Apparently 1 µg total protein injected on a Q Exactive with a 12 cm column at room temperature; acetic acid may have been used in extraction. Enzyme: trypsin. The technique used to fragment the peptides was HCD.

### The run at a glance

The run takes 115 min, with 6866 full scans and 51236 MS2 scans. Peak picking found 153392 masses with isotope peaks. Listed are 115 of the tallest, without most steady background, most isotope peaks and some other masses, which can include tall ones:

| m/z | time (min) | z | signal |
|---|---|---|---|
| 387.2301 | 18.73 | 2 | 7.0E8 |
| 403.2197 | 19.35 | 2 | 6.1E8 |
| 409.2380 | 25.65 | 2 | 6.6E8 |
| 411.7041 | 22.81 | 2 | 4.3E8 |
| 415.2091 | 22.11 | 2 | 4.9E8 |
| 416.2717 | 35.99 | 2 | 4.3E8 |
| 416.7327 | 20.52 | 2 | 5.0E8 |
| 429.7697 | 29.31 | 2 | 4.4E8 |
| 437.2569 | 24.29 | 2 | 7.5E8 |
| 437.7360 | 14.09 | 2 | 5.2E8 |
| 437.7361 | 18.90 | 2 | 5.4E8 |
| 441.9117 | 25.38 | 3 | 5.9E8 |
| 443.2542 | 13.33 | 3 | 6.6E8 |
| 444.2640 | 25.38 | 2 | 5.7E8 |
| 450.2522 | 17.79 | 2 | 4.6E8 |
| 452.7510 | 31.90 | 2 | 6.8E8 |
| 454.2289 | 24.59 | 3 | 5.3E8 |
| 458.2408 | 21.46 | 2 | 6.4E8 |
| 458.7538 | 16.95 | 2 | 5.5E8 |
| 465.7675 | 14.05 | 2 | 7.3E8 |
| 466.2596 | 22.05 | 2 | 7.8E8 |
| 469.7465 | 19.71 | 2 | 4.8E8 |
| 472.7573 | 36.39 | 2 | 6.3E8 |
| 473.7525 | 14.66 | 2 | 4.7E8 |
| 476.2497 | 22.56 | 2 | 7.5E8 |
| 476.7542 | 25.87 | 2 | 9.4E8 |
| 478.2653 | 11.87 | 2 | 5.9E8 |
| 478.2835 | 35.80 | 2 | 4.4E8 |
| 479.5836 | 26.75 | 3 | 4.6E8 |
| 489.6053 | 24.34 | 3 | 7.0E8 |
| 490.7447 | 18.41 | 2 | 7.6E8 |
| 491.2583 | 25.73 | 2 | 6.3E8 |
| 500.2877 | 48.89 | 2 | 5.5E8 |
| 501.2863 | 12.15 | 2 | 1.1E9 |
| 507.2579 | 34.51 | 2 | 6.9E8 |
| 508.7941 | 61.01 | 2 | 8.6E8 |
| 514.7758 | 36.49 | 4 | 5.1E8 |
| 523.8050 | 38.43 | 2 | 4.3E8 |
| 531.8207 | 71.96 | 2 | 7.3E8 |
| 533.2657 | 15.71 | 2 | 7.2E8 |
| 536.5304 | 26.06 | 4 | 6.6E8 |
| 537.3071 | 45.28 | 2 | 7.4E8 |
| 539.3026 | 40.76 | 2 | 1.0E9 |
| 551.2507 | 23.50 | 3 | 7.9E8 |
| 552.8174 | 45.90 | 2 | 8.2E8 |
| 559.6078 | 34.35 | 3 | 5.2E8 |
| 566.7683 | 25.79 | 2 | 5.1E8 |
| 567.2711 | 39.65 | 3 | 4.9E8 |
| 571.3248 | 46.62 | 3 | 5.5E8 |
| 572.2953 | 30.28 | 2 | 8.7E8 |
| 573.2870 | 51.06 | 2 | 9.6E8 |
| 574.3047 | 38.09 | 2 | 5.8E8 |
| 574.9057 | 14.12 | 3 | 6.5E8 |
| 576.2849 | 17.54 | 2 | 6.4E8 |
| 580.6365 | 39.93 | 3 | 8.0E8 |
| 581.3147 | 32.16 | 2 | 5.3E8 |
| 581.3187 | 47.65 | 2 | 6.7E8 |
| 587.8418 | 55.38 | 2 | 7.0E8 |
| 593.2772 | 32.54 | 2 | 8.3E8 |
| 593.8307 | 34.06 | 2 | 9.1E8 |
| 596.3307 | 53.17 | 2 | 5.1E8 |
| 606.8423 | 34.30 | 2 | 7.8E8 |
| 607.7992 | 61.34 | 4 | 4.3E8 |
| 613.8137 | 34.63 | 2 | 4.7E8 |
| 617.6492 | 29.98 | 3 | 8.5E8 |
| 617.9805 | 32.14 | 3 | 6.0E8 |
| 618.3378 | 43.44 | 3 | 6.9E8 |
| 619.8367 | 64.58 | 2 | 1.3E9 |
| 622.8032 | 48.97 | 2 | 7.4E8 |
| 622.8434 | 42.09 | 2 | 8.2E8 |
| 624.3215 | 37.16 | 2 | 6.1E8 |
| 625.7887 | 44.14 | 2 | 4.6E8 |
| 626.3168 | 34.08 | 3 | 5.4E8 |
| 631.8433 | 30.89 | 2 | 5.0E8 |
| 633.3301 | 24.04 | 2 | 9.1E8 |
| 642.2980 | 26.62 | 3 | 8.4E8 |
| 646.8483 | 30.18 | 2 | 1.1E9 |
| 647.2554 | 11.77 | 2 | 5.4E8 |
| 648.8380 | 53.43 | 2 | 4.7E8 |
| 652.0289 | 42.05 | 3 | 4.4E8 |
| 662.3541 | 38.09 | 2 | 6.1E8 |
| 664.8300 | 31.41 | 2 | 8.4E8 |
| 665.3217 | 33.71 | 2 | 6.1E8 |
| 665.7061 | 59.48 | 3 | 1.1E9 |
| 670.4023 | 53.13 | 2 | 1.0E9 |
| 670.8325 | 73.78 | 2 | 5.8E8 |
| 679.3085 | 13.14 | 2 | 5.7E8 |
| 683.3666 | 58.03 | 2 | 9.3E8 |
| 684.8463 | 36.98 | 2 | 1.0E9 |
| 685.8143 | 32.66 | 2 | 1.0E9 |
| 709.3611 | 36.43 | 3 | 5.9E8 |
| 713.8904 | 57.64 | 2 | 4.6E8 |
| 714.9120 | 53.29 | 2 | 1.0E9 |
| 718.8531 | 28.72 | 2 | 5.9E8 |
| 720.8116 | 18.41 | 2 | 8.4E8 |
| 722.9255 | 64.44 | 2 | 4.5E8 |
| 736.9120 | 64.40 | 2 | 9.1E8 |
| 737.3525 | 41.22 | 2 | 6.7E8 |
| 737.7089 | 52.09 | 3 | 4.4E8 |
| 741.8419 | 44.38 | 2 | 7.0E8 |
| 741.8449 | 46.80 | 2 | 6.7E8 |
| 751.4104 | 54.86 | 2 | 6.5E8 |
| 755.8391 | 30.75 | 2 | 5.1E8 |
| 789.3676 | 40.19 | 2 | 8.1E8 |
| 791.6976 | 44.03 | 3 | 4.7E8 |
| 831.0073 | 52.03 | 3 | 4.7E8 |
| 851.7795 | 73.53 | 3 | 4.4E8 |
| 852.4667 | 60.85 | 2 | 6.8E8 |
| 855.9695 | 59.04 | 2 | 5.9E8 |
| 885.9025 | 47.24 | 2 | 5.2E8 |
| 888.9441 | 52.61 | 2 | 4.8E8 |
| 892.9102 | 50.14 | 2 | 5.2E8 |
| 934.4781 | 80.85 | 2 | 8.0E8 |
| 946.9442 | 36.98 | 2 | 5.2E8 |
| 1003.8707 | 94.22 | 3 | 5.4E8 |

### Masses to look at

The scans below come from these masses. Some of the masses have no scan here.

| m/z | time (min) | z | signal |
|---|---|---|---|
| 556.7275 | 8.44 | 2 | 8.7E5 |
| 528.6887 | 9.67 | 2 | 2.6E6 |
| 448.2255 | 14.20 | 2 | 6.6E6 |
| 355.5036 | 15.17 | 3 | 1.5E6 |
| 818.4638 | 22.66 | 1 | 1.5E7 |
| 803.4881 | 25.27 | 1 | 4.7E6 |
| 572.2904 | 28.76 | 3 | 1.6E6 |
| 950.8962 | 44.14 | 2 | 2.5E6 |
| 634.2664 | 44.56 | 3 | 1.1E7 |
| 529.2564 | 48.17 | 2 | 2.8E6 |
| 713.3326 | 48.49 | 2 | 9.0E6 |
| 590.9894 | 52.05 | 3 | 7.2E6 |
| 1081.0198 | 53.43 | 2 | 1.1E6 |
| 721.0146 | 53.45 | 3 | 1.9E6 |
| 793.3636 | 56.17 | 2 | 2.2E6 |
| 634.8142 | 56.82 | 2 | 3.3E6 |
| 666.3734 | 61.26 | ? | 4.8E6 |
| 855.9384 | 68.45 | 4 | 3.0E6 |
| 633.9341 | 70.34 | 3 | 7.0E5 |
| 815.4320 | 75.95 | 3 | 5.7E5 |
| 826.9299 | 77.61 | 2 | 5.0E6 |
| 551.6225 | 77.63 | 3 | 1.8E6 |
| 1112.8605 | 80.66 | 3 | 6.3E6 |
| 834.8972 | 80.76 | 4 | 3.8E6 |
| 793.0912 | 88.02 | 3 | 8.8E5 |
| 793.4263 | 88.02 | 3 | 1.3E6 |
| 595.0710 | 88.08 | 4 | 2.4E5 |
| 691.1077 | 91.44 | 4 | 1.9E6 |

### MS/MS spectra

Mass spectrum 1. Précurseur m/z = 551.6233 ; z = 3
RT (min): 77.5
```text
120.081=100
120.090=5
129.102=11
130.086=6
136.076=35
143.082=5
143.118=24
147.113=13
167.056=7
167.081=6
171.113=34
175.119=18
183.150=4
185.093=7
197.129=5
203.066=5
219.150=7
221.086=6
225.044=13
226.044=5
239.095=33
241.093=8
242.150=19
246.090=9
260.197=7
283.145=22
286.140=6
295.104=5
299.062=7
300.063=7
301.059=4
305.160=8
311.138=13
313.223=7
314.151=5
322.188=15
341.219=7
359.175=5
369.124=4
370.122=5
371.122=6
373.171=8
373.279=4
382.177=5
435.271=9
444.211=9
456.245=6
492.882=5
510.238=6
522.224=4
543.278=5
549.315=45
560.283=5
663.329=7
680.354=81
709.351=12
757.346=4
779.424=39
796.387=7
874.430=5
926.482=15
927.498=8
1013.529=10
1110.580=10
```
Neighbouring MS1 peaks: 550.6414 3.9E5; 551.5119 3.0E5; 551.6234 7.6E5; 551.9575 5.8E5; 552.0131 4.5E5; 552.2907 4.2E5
Ion assignments:
y1 175.119
y2 322.188
y3 435.271
y4 549.315
y5 680.354
y6 779.424
y8 1013.529
y9 1110.580
b2 171.113
b3 242.150
b4 341.219
b5 456.245
b6 543.278
b9 874.430
y2-NH3 305.160
y5-NH3 663.329
b8-H2O 709.351
a2 143.118
a4 313.223
internal-AA 143.082
internal-SP-H2O 167.081
internal-SP 185.093
internal-DS 203.066
internal-MN 246.090
internal-AVD 286.140
internal-MNL 359.175
internal-AVDS 373.171
imm. F 120.081
Peptide call: VAAVDSPSFVMNLFR
P(correct): 99%

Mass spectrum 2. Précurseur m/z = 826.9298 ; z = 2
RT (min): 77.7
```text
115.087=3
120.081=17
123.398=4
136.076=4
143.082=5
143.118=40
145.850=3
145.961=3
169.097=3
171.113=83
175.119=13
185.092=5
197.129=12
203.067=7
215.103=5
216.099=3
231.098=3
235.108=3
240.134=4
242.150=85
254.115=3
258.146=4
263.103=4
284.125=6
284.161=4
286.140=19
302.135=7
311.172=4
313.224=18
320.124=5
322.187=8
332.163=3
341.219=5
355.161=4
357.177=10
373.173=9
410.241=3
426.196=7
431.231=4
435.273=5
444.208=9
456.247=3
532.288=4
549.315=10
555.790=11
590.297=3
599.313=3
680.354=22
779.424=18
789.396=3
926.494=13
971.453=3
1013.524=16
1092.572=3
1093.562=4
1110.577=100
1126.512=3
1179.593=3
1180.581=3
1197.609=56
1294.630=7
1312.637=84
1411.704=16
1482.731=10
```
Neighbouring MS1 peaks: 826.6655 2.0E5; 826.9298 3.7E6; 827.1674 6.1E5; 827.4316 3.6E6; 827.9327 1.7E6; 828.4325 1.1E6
Same neutral mass as scan 1, at another charge and at about the same time. Shared peaks include that scan's y1, y2, y3, y4, y5, y6, y8 and y9.
Ion assignments:
y1 175.119
y2 322.187
y3 435.273
y4 549.315
y5 680.354
y6 779.424
y7 926.494
y8 1013.524
y9 1110.577
y9++ 555.790
y10 1197.609
y10++ 599.313
y11 1312.637
y12 1411.704
y13 1482.731
b2 171.113
b3 242.150
b4 341.219
b5 456.247
y4-NH3 532.288
y9-H2O 1092.572
y10-H2O 1179.593
y10-NH3 1180.581
y10-H2O++ 590.297
y11-H2O 1294.630
a2 143.118
a4 313.224
internal-AA-CO 115.087
internal-AA 143.082
internal-SP 185.092
internal-DS 203.067
internal-VD 215.103
internal-SF 235.108
internal-VDS-H2O 284.125
internal-AVD 286.140
internal-VDS 302.135
internal-PSF 332.163
internal-AAVD 357.177
internal-AVDS 373.173
internal-PSFV 431.231
imm. F 120.081
Peptide call: VAAVDSPSFVMNLFR
P(correct): 99%

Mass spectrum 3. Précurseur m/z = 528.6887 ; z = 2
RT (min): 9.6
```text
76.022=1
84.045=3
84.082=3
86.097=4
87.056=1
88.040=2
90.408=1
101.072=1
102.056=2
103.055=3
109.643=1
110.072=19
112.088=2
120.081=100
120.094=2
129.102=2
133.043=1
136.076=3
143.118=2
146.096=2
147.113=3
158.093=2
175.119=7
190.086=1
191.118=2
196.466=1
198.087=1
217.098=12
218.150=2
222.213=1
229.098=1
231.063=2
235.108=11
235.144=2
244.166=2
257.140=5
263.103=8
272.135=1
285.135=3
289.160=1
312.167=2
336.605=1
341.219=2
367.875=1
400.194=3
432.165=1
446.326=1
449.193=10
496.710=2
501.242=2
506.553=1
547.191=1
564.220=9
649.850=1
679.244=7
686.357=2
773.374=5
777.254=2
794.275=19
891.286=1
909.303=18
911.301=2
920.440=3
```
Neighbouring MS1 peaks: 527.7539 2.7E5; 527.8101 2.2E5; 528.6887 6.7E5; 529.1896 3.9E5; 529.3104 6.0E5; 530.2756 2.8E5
Ion assignments:
y1 175.119
y2 289.160
y3 449.193
y4 564.220
y5 679.244
y6 794.275
y7 909.303
b2 263.103
y1-NH3 158.093
y2-NH3 272.135
y3-NH3 432.165
y4-NH3 547.191
y6-NH3 777.254
y7-H2O 891.286
a2 235.108
internal-DD 231.063
imm. N 87.056
imm. D 88.040
imm. R-NH3 112.088
imm. F 120.081
imm. C(cam) 133.043
Peptide call: FDDDDC[Carbamidomethyl]NR
P(correct): 99%

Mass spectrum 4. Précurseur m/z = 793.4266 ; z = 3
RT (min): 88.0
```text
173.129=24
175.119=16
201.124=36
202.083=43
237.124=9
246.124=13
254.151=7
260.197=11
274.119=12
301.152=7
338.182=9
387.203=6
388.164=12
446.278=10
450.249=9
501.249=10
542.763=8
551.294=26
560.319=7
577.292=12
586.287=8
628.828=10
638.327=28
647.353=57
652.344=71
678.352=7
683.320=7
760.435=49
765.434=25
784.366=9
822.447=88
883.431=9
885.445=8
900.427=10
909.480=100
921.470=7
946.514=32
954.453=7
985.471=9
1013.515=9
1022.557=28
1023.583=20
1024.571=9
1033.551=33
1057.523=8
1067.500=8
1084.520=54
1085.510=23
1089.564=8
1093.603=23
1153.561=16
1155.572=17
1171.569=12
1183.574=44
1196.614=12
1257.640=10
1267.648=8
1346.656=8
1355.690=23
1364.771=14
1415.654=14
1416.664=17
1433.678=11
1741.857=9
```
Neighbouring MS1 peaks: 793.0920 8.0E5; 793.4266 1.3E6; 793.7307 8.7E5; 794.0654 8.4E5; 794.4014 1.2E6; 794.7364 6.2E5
Ion assignments:
y1 175.119
y3 450.249
y4 551.294
y5 652.344
y6 765.434
y7 822.447
y8 909.480
y9 1022.557
y10 1093.603
y12++ 647.353
y13 1364.771
b2 201.124
b8 900.427
b9 1013.515
b11 1171.569
b11++ 586.287
b13 1355.690
b13++ 678.352
b10-NH3 1067.500
b11-H2O 1153.561
b11-H2O++ 577.292
b12-NH3 1267.648
a2 173.129
Peptide call: VTYGDLNHLASLALSGITTFQR with an M+1 precursor
P(correct): 99%

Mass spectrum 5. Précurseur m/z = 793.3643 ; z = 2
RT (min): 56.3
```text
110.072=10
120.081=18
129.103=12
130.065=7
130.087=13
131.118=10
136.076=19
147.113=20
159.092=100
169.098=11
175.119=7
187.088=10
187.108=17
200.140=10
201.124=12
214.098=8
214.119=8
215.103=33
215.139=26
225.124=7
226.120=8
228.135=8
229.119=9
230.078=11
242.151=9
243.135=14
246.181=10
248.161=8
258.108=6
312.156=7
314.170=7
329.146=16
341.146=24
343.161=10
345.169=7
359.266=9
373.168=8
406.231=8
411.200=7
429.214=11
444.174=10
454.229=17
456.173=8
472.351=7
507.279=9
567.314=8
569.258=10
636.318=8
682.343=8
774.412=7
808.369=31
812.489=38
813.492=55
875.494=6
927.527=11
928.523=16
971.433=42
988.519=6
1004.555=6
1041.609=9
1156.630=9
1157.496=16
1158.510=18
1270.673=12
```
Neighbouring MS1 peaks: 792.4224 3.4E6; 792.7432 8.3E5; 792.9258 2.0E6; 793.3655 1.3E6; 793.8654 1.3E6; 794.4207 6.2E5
Ion assignments:
y1 147.113
y2 248.161
y4 406.231
y5 507.279
y6 636.318
y8 808.369
y9 971.433
b2 243.135
b3 429.214
y1-H2O 129.103
y1-NH3 130.087
b2-H2O 225.124
b3-H2O 411.200
a2 215.139
imm. Y 136.076
imm. W 159.092
Peptide call: ELWWYGDETSATK
P(correct): 99%

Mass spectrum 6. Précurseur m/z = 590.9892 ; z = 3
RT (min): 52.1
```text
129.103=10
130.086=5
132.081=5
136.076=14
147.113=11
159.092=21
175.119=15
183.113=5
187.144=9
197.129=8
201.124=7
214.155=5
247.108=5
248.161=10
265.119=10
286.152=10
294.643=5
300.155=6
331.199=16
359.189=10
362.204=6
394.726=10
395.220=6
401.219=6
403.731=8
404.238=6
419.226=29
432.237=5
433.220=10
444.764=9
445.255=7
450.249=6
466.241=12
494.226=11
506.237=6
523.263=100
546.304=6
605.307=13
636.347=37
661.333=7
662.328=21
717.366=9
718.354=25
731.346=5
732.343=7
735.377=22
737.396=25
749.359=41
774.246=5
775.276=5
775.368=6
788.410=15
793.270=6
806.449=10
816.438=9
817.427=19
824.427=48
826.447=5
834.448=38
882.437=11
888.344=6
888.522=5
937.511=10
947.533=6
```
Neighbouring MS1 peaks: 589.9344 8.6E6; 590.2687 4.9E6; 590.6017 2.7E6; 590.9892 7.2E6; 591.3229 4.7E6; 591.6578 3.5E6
Ion assignments:
y1 175.119
y3 466.241
y4 523.263
y5 636.347
y6 737.396
y7 824.427
y8 937.511
b4 450.249
b7 735.377
b8 834.448
b9 947.533
y2-NH3 286.152
y4-NH3 506.237
b4-H2O 432.237
b4-NH3 433.220
b5-NH3 546.304
b6-NH3 661.333
b7-H2O 717.366
b7-NH3 718.354
b7-H2O++ 359.189
b8-H2O 816.438
b8-NH3 817.427
a2 214.155
a8 806.449
internal-LS-H2O 183.113
internal-LS 201.124
imm. Y 136.076
Peptide call: QLAHIDGVLSTIGYQR
P(correct): 99%

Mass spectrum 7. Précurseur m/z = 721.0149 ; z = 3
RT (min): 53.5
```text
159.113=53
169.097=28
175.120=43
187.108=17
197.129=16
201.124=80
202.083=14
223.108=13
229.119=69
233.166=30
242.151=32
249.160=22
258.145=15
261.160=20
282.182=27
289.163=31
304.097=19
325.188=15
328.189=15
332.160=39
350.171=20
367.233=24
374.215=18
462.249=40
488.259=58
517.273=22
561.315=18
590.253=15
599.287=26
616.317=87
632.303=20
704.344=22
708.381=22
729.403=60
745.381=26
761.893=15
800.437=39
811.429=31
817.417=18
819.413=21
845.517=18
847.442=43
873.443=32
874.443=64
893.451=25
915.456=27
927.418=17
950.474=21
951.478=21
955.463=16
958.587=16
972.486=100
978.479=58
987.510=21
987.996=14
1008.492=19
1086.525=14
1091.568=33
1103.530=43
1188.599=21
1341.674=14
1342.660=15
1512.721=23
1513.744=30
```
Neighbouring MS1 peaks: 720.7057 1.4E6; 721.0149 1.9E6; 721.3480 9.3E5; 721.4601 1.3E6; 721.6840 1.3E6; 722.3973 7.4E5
Ion assignments:
y1 175.120
y3 374.215
y4 488.259
y5 616.317
y6 729.403
y7 800.437
y8 915.456
y9 972.486
y10 1103.530
b2 229.119
b3 328.189
y5-NH3 599.287
y9-NH3 955.463
y13-H2O 1342.660
b10-H2O 927.418
a2 201.124
internal-SGL 258.145
internal-MGD 304.097
Peptide call: DLVGSQNSSGLMGDALQNAQR
P(correct): 99%

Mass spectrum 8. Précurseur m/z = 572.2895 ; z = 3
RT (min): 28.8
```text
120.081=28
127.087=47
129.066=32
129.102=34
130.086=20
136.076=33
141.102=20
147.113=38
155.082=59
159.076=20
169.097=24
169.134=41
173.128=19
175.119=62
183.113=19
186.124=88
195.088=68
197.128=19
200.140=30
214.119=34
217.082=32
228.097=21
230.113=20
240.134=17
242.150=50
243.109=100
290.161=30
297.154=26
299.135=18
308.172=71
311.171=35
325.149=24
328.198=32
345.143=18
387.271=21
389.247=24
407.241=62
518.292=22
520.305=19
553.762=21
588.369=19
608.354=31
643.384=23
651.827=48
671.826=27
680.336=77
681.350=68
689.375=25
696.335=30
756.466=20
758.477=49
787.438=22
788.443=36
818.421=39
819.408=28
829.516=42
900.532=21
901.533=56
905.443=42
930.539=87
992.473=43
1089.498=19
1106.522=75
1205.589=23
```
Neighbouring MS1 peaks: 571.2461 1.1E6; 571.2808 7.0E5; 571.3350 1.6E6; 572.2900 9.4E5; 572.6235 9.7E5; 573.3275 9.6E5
Ion assignments:
y1 175.119
y3 389.247
y4 518.292
y5 681.350
y6 818.421
y7 905.443
y8 992.473
y9 1106.522
y9++ 553.762
y10 1205.589
y11++ 651.827
y12++ 680.336
b2 129.066
b3 243.109
y3-H2O++ 186.124
y9-NH3 1089.498
y12-NH3++ 671.826
internal-PVN 311.171
imm. Y 136.076
Peptide call: AGNIGPVNSSHYETLR
P(correct): 99%

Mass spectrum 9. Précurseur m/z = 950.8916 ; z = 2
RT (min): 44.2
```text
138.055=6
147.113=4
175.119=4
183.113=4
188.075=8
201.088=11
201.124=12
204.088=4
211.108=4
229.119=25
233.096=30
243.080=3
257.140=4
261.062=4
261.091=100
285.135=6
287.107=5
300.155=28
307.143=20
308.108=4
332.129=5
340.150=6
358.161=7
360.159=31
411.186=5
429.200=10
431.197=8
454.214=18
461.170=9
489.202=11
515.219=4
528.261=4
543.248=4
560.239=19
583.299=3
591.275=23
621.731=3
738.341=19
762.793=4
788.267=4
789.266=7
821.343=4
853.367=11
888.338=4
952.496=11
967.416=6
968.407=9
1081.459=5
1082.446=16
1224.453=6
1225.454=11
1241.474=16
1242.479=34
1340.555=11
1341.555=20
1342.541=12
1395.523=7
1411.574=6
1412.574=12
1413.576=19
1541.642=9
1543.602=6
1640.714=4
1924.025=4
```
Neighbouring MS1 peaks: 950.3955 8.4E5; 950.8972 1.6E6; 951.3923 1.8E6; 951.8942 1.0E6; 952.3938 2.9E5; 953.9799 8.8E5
Ion assignments:
y1 147.113
y2 307.143
y3 454.214
y4 591.275
y5 738.341
y6 853.367
y7 967.416
y8 1082.446
y9 1242.479
y9++ 621.731
y10 1341.555
y11 1412.574
y12 1541.642
y13 1640.714
b2 261.091
b3 360.159
b4 489.202
b5 560.239
y9-H2O 1224.453
y9-NH3 1225.454
y11-NH3 1395.523
y12-NH3++ 762.793
b2-H2O 243.080
a2 233.096
internal-EA 201.088
internal-EV-CO 201.124
internal-EV-H2O 211.108
internal-EV 229.119
internal-FH-CO 257.140
internal-FH 285.135
internal-VEA 300.155
internal-FC[Carbamidomethyl] 308.108
internal-EVE-H2O 340.150
internal-EVE 358.161
internal-EVEA 429.200
y11 isotope 1413.576
Peptide call: MEVEAVC[Carbamidomethyl]N[Deamidated]NDFHFC[Carbamidomethyl]K
P(correct): 55%
Could also be: MEVEAVC[Carbamidomethyl]NN[Deamidated]DFHFC[Carbamidomethyl]K (prob. 45%)

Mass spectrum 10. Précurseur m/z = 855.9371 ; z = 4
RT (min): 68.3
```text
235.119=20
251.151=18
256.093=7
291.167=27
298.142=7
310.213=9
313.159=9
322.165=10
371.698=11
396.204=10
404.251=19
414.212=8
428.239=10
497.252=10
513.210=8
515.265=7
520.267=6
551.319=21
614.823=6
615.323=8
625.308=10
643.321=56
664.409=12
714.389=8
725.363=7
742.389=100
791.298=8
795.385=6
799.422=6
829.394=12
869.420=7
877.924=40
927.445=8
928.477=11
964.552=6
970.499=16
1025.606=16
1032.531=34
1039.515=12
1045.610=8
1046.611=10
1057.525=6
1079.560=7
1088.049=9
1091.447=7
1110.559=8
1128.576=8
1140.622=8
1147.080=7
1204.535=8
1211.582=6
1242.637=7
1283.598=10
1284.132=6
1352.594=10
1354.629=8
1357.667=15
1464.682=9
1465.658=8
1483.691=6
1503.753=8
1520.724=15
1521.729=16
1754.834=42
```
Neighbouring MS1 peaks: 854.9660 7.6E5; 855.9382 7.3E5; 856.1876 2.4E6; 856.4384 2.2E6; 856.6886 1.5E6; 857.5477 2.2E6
Ion assignments:
y3 291.167
y4 404.251
y5 551.319
y6 664.409
y9 964.552
y10 1079.560
y11 1242.637
y13 1520.724
y14++ 829.394
y15 1754.834
y15++ 877.924
y16++ 927.445
y20++ 1147.080
b2 251.151
b3 414.212
b4 515.265
b5 643.321
b5++ 322.165
b6 742.389
b6++ 371.698
b7++ 428.239
b8 970.499
b9 1057.525
b10 1128.576
b12 1357.667
b18++ 1032.531
y15-NH3++ 869.420
y19-NH3++ 1088.049
b3-H2O 396.204
b4-H2O 497.252
b5-H2O 625.308
b5-H2O++ 313.159
b6-NH3 725.363
b9-H2O 1039.515
b9-H2O++ 520.267
b10-H2O 1110.559
a5 615.323
a6 714.389
internal-PH 235.119
internal-PLV 310.213
internal-PHYD 513.210
internal-PHYDYD 791.298
y13 isotope 1521.729
Peptide call: HIYTQVIDSATQPLVPHYDYDSNVLFLSGK
P(correct): 99%

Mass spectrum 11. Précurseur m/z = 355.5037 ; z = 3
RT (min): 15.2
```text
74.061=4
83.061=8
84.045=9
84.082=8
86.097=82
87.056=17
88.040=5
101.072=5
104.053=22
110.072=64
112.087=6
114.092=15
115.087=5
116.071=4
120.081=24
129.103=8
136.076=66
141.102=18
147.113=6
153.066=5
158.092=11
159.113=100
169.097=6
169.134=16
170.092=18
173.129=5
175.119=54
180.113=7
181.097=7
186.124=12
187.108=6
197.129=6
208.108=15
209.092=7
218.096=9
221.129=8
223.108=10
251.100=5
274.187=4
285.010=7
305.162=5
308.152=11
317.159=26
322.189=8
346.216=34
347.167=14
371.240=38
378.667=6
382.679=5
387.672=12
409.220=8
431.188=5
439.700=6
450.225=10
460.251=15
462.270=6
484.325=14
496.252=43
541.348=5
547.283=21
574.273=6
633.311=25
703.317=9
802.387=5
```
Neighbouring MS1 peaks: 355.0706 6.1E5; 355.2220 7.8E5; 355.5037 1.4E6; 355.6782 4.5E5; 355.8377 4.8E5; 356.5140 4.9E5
Ion assignments:
y1 175.119
y2 322.189
y3 409.220
y4 496.252
y5 633.311
y5++ 317.159
y6++ 382.679
y7++ 439.700
b2 187.108
y1-NH3 158.092
y2-NH3 305.162
y5-H2O++ 308.152
y7-NH3++ 431.188
b2-H2O 169.097
a2 159.113
imm. N 87.056
imm. M 104.053
imm. H 110.072
imm. R-NH3 112.087
imm. F 120.081
Peptide call: SVNMHSSFR
P(correct): 99%

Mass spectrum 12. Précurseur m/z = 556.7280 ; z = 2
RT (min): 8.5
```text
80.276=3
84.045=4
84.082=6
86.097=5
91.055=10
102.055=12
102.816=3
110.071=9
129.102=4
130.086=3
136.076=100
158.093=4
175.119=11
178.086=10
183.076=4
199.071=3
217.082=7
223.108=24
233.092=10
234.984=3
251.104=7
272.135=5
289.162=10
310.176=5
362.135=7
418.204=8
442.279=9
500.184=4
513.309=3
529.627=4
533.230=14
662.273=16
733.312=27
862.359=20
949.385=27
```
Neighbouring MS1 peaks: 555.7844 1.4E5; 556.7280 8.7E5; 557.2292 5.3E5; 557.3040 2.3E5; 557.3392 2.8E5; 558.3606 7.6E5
Ion assignments:
y1 175.119
y2 289.162
y3 418.204
y4 533.230
y5 662.273
y6 733.312
y7 862.359
y8 949.385
b2 251.104
y1-NH3 158.093
y2-NH3 272.135
b2-H2O 233.092
b3-H2O 362.135
a2 223.108
internal-SE-H2O 199.071
internal-SE 217.082
imm. E-H2O 84.045
imm. E 102.055
imm. Y 136.076
Peptide call: YSEAEDENR
P(correct): 99%

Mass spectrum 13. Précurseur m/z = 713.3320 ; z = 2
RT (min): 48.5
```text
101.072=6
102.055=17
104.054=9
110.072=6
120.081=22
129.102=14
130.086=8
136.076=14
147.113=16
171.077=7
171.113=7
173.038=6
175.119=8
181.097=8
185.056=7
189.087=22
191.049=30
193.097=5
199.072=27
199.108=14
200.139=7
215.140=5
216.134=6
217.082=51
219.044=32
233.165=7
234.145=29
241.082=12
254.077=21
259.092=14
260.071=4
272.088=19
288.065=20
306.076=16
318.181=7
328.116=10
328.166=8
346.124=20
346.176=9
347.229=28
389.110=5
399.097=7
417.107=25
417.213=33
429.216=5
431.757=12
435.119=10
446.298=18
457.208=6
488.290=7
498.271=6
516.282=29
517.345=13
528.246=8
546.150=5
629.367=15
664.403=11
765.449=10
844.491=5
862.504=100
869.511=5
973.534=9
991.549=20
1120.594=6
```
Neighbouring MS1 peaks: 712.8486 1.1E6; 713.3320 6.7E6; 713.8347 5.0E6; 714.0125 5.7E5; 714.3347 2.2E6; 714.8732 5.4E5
Ion assignments:
y1 147.113
y2 234.145
y3 347.229
y4 446.298
y6 664.403
y7 765.449
y8 862.504
y8++ 431.757
y9 991.549
y10 1120.594
b2 219.044
b3 306.076
b4 435.119
y1-H2O 129.102
y1-NH3 130.086
y2-H2O 216.134
y8-H2O 844.491
y9-H2O 973.534
b3-H2O 288.065
b4-H2O 417.107
b5-H2O 546.150
a2 191.049
internal-AV 171.113
internal-PT-H2O 181.097
internal-SE-CO 189.087
internal-SE-H2O 199.072
internal-PT 199.108
internal-SE 217.082
internal-EE-H2O 241.082
internal-EE 259.092
internal-FAV 318.181
internal-SEE-H2O 328.116
internal-PTF-H2O 328.166
internal-SEE 346.124
internal-PTF 346.176
internal-PTFA 417.213
internal-PTFAV 516.282
internal-PTFAVL 629.367
imm. E 102.055
imm. F 120.081
Peptide call: DCSEEPTFAVLSK
P(correct): 99%

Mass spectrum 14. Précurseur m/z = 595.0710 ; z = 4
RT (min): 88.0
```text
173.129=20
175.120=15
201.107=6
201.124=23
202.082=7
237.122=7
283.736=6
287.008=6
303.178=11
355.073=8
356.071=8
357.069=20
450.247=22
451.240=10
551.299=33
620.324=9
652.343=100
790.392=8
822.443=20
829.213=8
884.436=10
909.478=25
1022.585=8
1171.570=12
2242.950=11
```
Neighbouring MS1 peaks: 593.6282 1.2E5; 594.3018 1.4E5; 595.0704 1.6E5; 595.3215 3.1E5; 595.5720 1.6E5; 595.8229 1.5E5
Ion assignments:
y1 175.120
y2 303.178
y3 450.247
y4 551.299
y5 652.343
y7 822.443
y8 909.478
b2 201.124
b11 1171.570
a2 173.129
Peptide call: VTYGDLNHLASLALSGITTFQR
P(correct): 90%

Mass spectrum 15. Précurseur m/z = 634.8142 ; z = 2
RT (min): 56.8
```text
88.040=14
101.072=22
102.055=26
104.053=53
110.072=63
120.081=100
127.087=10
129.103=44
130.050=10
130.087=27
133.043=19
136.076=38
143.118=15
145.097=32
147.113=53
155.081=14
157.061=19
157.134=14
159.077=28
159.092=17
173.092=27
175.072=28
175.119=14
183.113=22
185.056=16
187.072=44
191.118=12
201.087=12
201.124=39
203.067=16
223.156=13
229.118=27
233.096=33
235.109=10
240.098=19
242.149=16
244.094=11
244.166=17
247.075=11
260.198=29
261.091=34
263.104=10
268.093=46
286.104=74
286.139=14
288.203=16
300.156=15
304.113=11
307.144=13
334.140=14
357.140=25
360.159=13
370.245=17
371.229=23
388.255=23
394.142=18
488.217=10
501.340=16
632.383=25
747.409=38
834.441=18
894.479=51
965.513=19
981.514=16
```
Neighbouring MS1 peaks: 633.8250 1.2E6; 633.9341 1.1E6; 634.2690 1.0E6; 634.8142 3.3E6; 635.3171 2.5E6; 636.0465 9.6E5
Ion assignments:
y1 147.113
y2 260.198
y3 388.255
y4 501.340
y5 632.383
y6 747.409
y7 894.479
y8 965.513
b2 203.067
b3 304.113
y1-H2O 129.103
y1-NH3 130.087
y3-H2O 370.245
y3-NH3 371.229
b2-H2O 185.056
b3-H2O 286.104
b4-H2O 357.140
a1 88.040
a2 175.072
internal-TA-CO 145.097
internal-TA-H2O 155.081
internal-TA 173.092
internal-FD-CO 235.109
internal-IQ 242.149
internal-DM 247.075
internal-FD 263.104
internal-AFD 334.140
internal-DMI 360.159
internal-FDM 394.142
internal-DMIQ 488.217
imm. Q 101.072
imm. M 104.053
imm. F 120.081
Peptide call: DSTAFDMIQIK
P(correct): 99%

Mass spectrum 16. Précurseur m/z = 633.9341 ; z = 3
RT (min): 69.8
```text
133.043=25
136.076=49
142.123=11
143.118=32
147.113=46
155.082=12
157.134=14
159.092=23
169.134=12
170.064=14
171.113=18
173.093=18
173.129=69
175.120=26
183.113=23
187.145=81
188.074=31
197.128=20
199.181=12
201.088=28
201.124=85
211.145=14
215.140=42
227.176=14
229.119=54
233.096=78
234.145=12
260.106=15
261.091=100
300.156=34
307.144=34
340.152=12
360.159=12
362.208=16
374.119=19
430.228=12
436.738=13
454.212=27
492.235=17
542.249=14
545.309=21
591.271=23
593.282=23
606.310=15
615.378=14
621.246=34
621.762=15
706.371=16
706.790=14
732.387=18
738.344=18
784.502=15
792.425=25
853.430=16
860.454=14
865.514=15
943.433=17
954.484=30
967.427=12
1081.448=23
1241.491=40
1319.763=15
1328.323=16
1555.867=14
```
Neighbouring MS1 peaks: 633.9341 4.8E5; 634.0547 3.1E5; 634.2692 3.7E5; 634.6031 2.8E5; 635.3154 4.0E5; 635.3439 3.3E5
Ion assignments:
y1 147.113
y2 307.144
y3 454.212
y4 591.271
y5 738.344
y8 1081.448
y9 1241.491
y9++ 621.246
b2 261.091
b3 360.159
a2 233.096
internal-VEA 300.156
imm. C(cam) 133.043
Peptide call: MEVEAVC[Carbamidomethyl]NNDFHFC[Carbamidomethyl]K
P(correct): 99%

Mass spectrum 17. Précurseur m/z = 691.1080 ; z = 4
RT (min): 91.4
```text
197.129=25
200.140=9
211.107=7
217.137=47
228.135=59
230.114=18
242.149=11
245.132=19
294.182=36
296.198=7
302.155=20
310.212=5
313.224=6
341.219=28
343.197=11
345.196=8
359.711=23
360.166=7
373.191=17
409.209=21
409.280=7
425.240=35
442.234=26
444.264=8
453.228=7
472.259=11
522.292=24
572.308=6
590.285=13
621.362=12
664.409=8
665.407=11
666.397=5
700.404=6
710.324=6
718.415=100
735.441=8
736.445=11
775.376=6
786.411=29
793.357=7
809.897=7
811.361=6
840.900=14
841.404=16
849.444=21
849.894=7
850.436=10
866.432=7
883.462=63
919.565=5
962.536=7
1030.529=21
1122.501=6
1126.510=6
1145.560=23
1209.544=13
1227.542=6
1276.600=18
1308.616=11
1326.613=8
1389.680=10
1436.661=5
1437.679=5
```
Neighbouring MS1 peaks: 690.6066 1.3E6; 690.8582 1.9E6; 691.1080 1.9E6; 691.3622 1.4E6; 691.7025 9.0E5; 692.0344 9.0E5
Ion assignments:
y2 294.182
y3 409.209
y4 522.292
y5 621.362
y6 718.415
y6++ 359.711
y8 962.536
b2 245.132
b3 302.155
b4 373.191
b5 472.259
y6-H2O 700.404
b17-H2O++ 840.900
a2 217.137
a4 345.196
a5 444.264
internal-GAV 228.135
internal-LGA 242.149
internal-PVI 310.212
internal-LGAV 341.219
internal-PVID 425.240
internal-PVIDF 572.308
b17-H2O++ isotope 841.404
Peptide call: MLGAVSDTLTDAGHDLTVLMPVIDFK with an M+2 precursor
P(correct): 99%

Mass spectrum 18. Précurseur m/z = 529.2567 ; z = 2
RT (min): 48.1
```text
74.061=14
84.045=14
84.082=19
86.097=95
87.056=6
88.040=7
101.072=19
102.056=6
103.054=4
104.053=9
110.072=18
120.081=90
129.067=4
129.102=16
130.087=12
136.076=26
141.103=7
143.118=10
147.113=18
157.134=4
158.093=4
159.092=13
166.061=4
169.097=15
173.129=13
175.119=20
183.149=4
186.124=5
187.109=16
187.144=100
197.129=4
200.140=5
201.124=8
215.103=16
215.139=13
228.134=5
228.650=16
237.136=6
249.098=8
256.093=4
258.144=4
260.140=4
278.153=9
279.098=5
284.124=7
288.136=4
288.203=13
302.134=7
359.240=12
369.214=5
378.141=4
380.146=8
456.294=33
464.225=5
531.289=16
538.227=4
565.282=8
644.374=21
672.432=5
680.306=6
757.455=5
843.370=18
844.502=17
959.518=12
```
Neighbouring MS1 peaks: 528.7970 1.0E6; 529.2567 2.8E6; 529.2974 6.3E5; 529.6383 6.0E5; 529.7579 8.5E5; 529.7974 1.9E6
Ion assignments:
y1 147.113
y2 278.153
y4 565.282
y5 680.306
y6 843.370
b2 215.139
y1-H2O 129.102
y1-NH3 130.087
y2-H2O 260.140
b2-H2O 197.129
a1 74.061
a2 187.144
internal-YDT 380.146
imm. K-NH3 84.082
imm. L/I 86.097
imm. D 88.040
imm. M 104.053
imm. Y 136.076
imm. W 159.092
Peptide call: TLYDTWMK
P(correct): 99%

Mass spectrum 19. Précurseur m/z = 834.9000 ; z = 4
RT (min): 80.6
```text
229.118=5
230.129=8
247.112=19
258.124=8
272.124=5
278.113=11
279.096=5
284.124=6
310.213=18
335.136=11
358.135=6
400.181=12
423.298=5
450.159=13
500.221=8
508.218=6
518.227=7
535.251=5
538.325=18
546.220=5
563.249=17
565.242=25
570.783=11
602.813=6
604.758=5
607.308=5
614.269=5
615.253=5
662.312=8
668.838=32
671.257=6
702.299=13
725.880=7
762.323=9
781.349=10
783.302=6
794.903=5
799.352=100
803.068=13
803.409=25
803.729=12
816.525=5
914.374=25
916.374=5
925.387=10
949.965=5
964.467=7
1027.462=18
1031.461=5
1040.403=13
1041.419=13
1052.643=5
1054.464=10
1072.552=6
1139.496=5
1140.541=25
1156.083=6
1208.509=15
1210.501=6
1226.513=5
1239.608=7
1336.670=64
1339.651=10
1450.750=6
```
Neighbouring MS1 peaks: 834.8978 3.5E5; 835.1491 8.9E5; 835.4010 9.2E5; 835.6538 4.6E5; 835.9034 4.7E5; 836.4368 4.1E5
Ion assignments:
y5 508.218
y6 565.242
y7 702.299
y8 799.352
y8++ 400.181
y9 914.374
y10 1027.462
y11 1140.541
y11++ 570.783
y12 1239.608
y13 1336.670
y13++ 668.838
y18++ 949.965
b2 258.124
b5 500.221
b6 615.253
b7 762.323
b8 925.387
b9 1040.403
b10 1139.496
b11 1226.513
y8-H2O 781.349
b11-H2O 1208.509
a2 230.129
internal-ID 229.118
internal-VDG 272.124
internal-YN 278.113
internal-YD 279.096
internal-LPV 310.213
internal-GYN 335.136
internal-GGQD 358.135
internal-LPVL 423.298
internal-DGYN 450.159
internal-PVLID 538.325
Peptide call: AWGGQDFYDVSLVDGYNLPVLIDPHGGSGC[Carbamidomethyl]K
P(correct): 99%

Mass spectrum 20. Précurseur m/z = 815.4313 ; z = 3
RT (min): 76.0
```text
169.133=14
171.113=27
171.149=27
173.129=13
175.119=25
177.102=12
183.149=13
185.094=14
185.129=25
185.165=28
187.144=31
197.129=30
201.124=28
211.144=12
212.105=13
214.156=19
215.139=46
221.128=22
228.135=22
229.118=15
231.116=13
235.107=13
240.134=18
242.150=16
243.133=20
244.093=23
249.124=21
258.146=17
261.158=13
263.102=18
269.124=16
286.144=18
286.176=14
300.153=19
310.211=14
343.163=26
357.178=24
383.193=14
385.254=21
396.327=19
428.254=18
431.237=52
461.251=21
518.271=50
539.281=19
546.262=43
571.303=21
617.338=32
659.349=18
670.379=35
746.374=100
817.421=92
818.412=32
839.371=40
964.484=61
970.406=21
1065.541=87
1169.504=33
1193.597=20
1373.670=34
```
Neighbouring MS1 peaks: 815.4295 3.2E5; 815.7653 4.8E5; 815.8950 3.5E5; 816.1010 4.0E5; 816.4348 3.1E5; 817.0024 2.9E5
Ion assignments:
y1 175.119
y3 431.237
y4 546.262
y5 659.349
y6 746.374
y7 817.421
y8 964.484
y9 1065.541
y10 1193.597
b2 171.113
b3 228.135
b4 343.163
b7 670.379
b6-H2O 539.281
internal-AGD 244.093
internal-NGP 269.124
internal-IDQ 357.178
internal-LISN 428.254
Peptide call: VAGDITLISNGPLQTFASIDQQR
P(correct): 99%

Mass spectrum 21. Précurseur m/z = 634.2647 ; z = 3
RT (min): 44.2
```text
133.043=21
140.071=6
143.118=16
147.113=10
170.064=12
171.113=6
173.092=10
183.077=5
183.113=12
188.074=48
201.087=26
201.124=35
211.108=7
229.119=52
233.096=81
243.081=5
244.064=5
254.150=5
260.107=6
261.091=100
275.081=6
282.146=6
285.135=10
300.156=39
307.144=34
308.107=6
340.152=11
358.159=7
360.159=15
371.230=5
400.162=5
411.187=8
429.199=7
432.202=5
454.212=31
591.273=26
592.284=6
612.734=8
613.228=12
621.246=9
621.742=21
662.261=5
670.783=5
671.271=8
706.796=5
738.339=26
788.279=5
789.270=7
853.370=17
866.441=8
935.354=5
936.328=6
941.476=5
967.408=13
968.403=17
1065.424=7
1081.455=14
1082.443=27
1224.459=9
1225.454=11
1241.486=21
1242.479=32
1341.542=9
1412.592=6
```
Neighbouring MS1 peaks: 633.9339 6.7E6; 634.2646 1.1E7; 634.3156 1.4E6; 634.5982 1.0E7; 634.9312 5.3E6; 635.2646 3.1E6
Compared with scan 16, this peptide measures about 0.99 Da heavier. Shared peaks include that scan's b2, b3, y1, y2, y3, y4 and y5. Shifted by that mass, divided by the ion's charge: that scan's y8 to 1082.443, y9 to 1242.479, y9++ to 621.742.
Ion assignments:
y1 147.113
y2 307.144
y3 454.212
y4 591.273
y5 738.339
y6 853.370
y7 968.403
y8 1082.443
y9 1242.479
y9++ 621.742
y10 1341.542
y10++ 671.271
y11 1412.592
y11++ 706.796
b2 261.091
b3 360.159
y8-NH3 1065.424
y9-H2O 1224.459
y9-NH3 1225.454
y9-H2O++ 612.734
y9-NH3++ 613.228
y10-H2O++ 662.261
b2-H2O 243.081
a2 233.096
internal-AV-CO 143.118
internal-AV 171.113
internal-EA-CO 173.092
internal-EA-H2O 183.077
internal-EA 201.087
internal-EV-CO 201.124
internal-EV-H2O 211.108
internal-EV 229.119
internal-VC[Carbamidomethyl] 260.107
internal-C[Carbamidomethyl]N 275.081
internal-VEA-H2O 282.146
internal-FH 285.135
internal-VEA 300.156
internal-FC[Carbamidomethyl] 308.107
internal-DFH 400.162
internal-EVEA 429.199
internal-FHF 432.202
imm. C(cam) 133.043
Peptide call: MEVEAVC[Carbamidomethyl]NN[Deamidated]DFHFC[Carbamidomethyl]K
P(correct): 50%
Could also be: MEVEAVC[Carbamidomethyl]N[Deamidated]NDFHFC[Carbamidomethyl]K (prob. 45%)

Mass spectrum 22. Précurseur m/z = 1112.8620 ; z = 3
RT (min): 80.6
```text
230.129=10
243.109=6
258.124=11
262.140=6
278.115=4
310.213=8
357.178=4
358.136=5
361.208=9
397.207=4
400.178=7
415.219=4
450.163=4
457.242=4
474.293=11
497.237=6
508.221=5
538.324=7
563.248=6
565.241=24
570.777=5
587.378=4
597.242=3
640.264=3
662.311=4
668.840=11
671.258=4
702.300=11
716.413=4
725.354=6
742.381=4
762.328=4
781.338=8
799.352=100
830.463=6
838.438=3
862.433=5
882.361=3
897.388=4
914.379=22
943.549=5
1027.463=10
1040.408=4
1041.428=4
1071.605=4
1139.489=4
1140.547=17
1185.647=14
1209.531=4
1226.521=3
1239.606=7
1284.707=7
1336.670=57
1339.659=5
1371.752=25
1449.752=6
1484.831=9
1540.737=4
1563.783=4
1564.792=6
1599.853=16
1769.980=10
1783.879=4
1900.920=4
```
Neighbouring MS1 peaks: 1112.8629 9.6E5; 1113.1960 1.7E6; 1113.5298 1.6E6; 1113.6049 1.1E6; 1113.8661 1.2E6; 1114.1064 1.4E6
The same neutral mass as scan 19, at another charge and at about the same time. The peaks in common include scan 19's y8++, y9, y10, y11, y11++, y12, y13 and y13++.
Ion assignments:
y5 508.221
y6 565.241
y7 702.300
y8 799.352
y8++ 400.178
y9 914.379
y10 1027.463
y11 1140.547
y11++ 570.777
y12 1239.606
y13 1336.670
y13++ 668.840
y14 1449.752
y15 1563.783
y17 1783.879
b2 258.124
b7 762.328
b9 1040.408
b10 1139.489
b11 1226.521
y8-H2O 781.338
b6-H2O 597.242
a2 230.129
internal-GGQ 243.109
internal-YN 278.115
internal-LPV 310.213
internal-GGQD 358.136
internal-DVSL 415.219
internal-DGYN 450.163
internal-PVLID 538.324
y15 isotope 1564.792
Peptide call: AWGGQDFYDVSLVDGYNLPVLIDPHGGSGC[Carbamidomethyl]K
P(correct): 99%
Probable co-eluting peptide: TIGNAGLDISVNQLNEIIVDK, 2+, precursor 1113.61. Ions: y2 262.140, y3 361.208, b5 457.242, y4 474.293, y5 587.378, y7 830.463, y8 943.549, y9 1071.605, y10 1185.647, y12 1371.752, y13 1484.831, y14 1599.853

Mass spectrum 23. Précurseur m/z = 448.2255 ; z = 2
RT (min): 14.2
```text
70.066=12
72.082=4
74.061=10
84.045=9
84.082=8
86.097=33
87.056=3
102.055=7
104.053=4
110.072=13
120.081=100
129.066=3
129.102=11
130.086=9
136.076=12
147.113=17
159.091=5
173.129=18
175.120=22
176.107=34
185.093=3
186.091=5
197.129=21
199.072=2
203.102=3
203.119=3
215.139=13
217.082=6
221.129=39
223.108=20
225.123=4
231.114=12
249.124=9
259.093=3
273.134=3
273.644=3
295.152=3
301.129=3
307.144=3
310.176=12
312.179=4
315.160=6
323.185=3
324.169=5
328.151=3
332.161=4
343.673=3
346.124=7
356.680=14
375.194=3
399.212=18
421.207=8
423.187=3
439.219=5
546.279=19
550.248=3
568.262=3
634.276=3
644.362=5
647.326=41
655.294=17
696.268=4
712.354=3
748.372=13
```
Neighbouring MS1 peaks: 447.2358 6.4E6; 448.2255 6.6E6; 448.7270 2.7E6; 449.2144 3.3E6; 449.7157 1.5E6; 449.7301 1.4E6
Ion assignments:
y1 175.120
y2 312.179
y3 399.212
y4 546.279
y4++ 273.644
y5 647.326
y5++ 324.169
y6 748.372
b2 249.124
y2-NH3 295.152
y5-H2O++ 315.160
b2-H2O 231.114
b3-H2O 332.161
a2 221.129
prec-H2O++ 439.219
internal-TT-H2O 185.093
internal-TT 203.102
imm. T 74.061
imm. H 110.072
imm. F 120.081
Peptide call: FTTFSHR
P(correct): 99%

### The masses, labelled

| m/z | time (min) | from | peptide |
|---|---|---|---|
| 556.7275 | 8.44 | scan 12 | YSEAEDENR |
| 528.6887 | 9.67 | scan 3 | FDDDDC[Carbamidomethyl]NR |
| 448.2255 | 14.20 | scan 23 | FTTFSHR |
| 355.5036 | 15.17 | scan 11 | SVNMHSSFR |
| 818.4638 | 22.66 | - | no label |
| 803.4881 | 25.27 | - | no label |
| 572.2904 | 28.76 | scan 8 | AGNIGPVNSSHYETLR |
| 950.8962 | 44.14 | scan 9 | MEVEAVC[Carbamidomethyl]N[Deamidated]NDFHFC[Carbamidomethyl]K (site uncertain) |
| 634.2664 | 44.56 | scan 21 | MEVEAVC[Carbamidomethyl]NN[Deamidated]DFHFC[Carbamidomethyl]K (site uncertain) |
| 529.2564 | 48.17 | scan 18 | TLYDTWMK |
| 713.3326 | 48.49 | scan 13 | DCSEEPTFAVLSK |
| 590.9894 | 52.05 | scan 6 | QLAHIDGVLSTIGYQR |
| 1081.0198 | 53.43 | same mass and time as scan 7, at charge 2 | DLVGSQNSSGLMGDALQNAQR |
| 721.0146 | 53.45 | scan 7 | DLVGSQNSSGLMGDALQNAQR |
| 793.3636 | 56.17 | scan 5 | ELWWYGDETSATK |
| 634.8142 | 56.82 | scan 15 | DSTAFDMIQIK |
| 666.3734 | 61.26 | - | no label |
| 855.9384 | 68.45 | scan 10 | HIYTQVIDSATQPLVPHYDYDSNVLFLSGK |
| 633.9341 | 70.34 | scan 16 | MEVEAVC[Carbamidomethyl]NNDFHFC[Carbamidomethyl]K |
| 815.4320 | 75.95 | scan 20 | VAGDITLISNGPLQTFASIDQQR |
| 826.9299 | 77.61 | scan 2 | VAAVDSPSFVMNLFR |
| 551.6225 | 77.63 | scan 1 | VAAVDSPSFVMNLFR |
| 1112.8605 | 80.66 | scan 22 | AWGGQDFYDVSLVDGYNLPVLIDPHGGSGC[Carbamidomethyl]K |
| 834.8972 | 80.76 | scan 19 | AWGGQDFYDVSLVDGYNLPVLIDPHGGSGC[Carbamidomethyl]K |
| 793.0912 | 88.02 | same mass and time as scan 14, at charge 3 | VTYGDLNHLASLALSGITTFQR |
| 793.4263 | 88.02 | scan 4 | VTYGDLNHLASLALSGITTFQR with an M+1 precursor |
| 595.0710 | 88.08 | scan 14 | VTYGDLNHLASLALSGITTFQR |
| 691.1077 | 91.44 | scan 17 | MLGAVSDTLTDAGHDLTVLMPVIDFK with an M+2 precursor |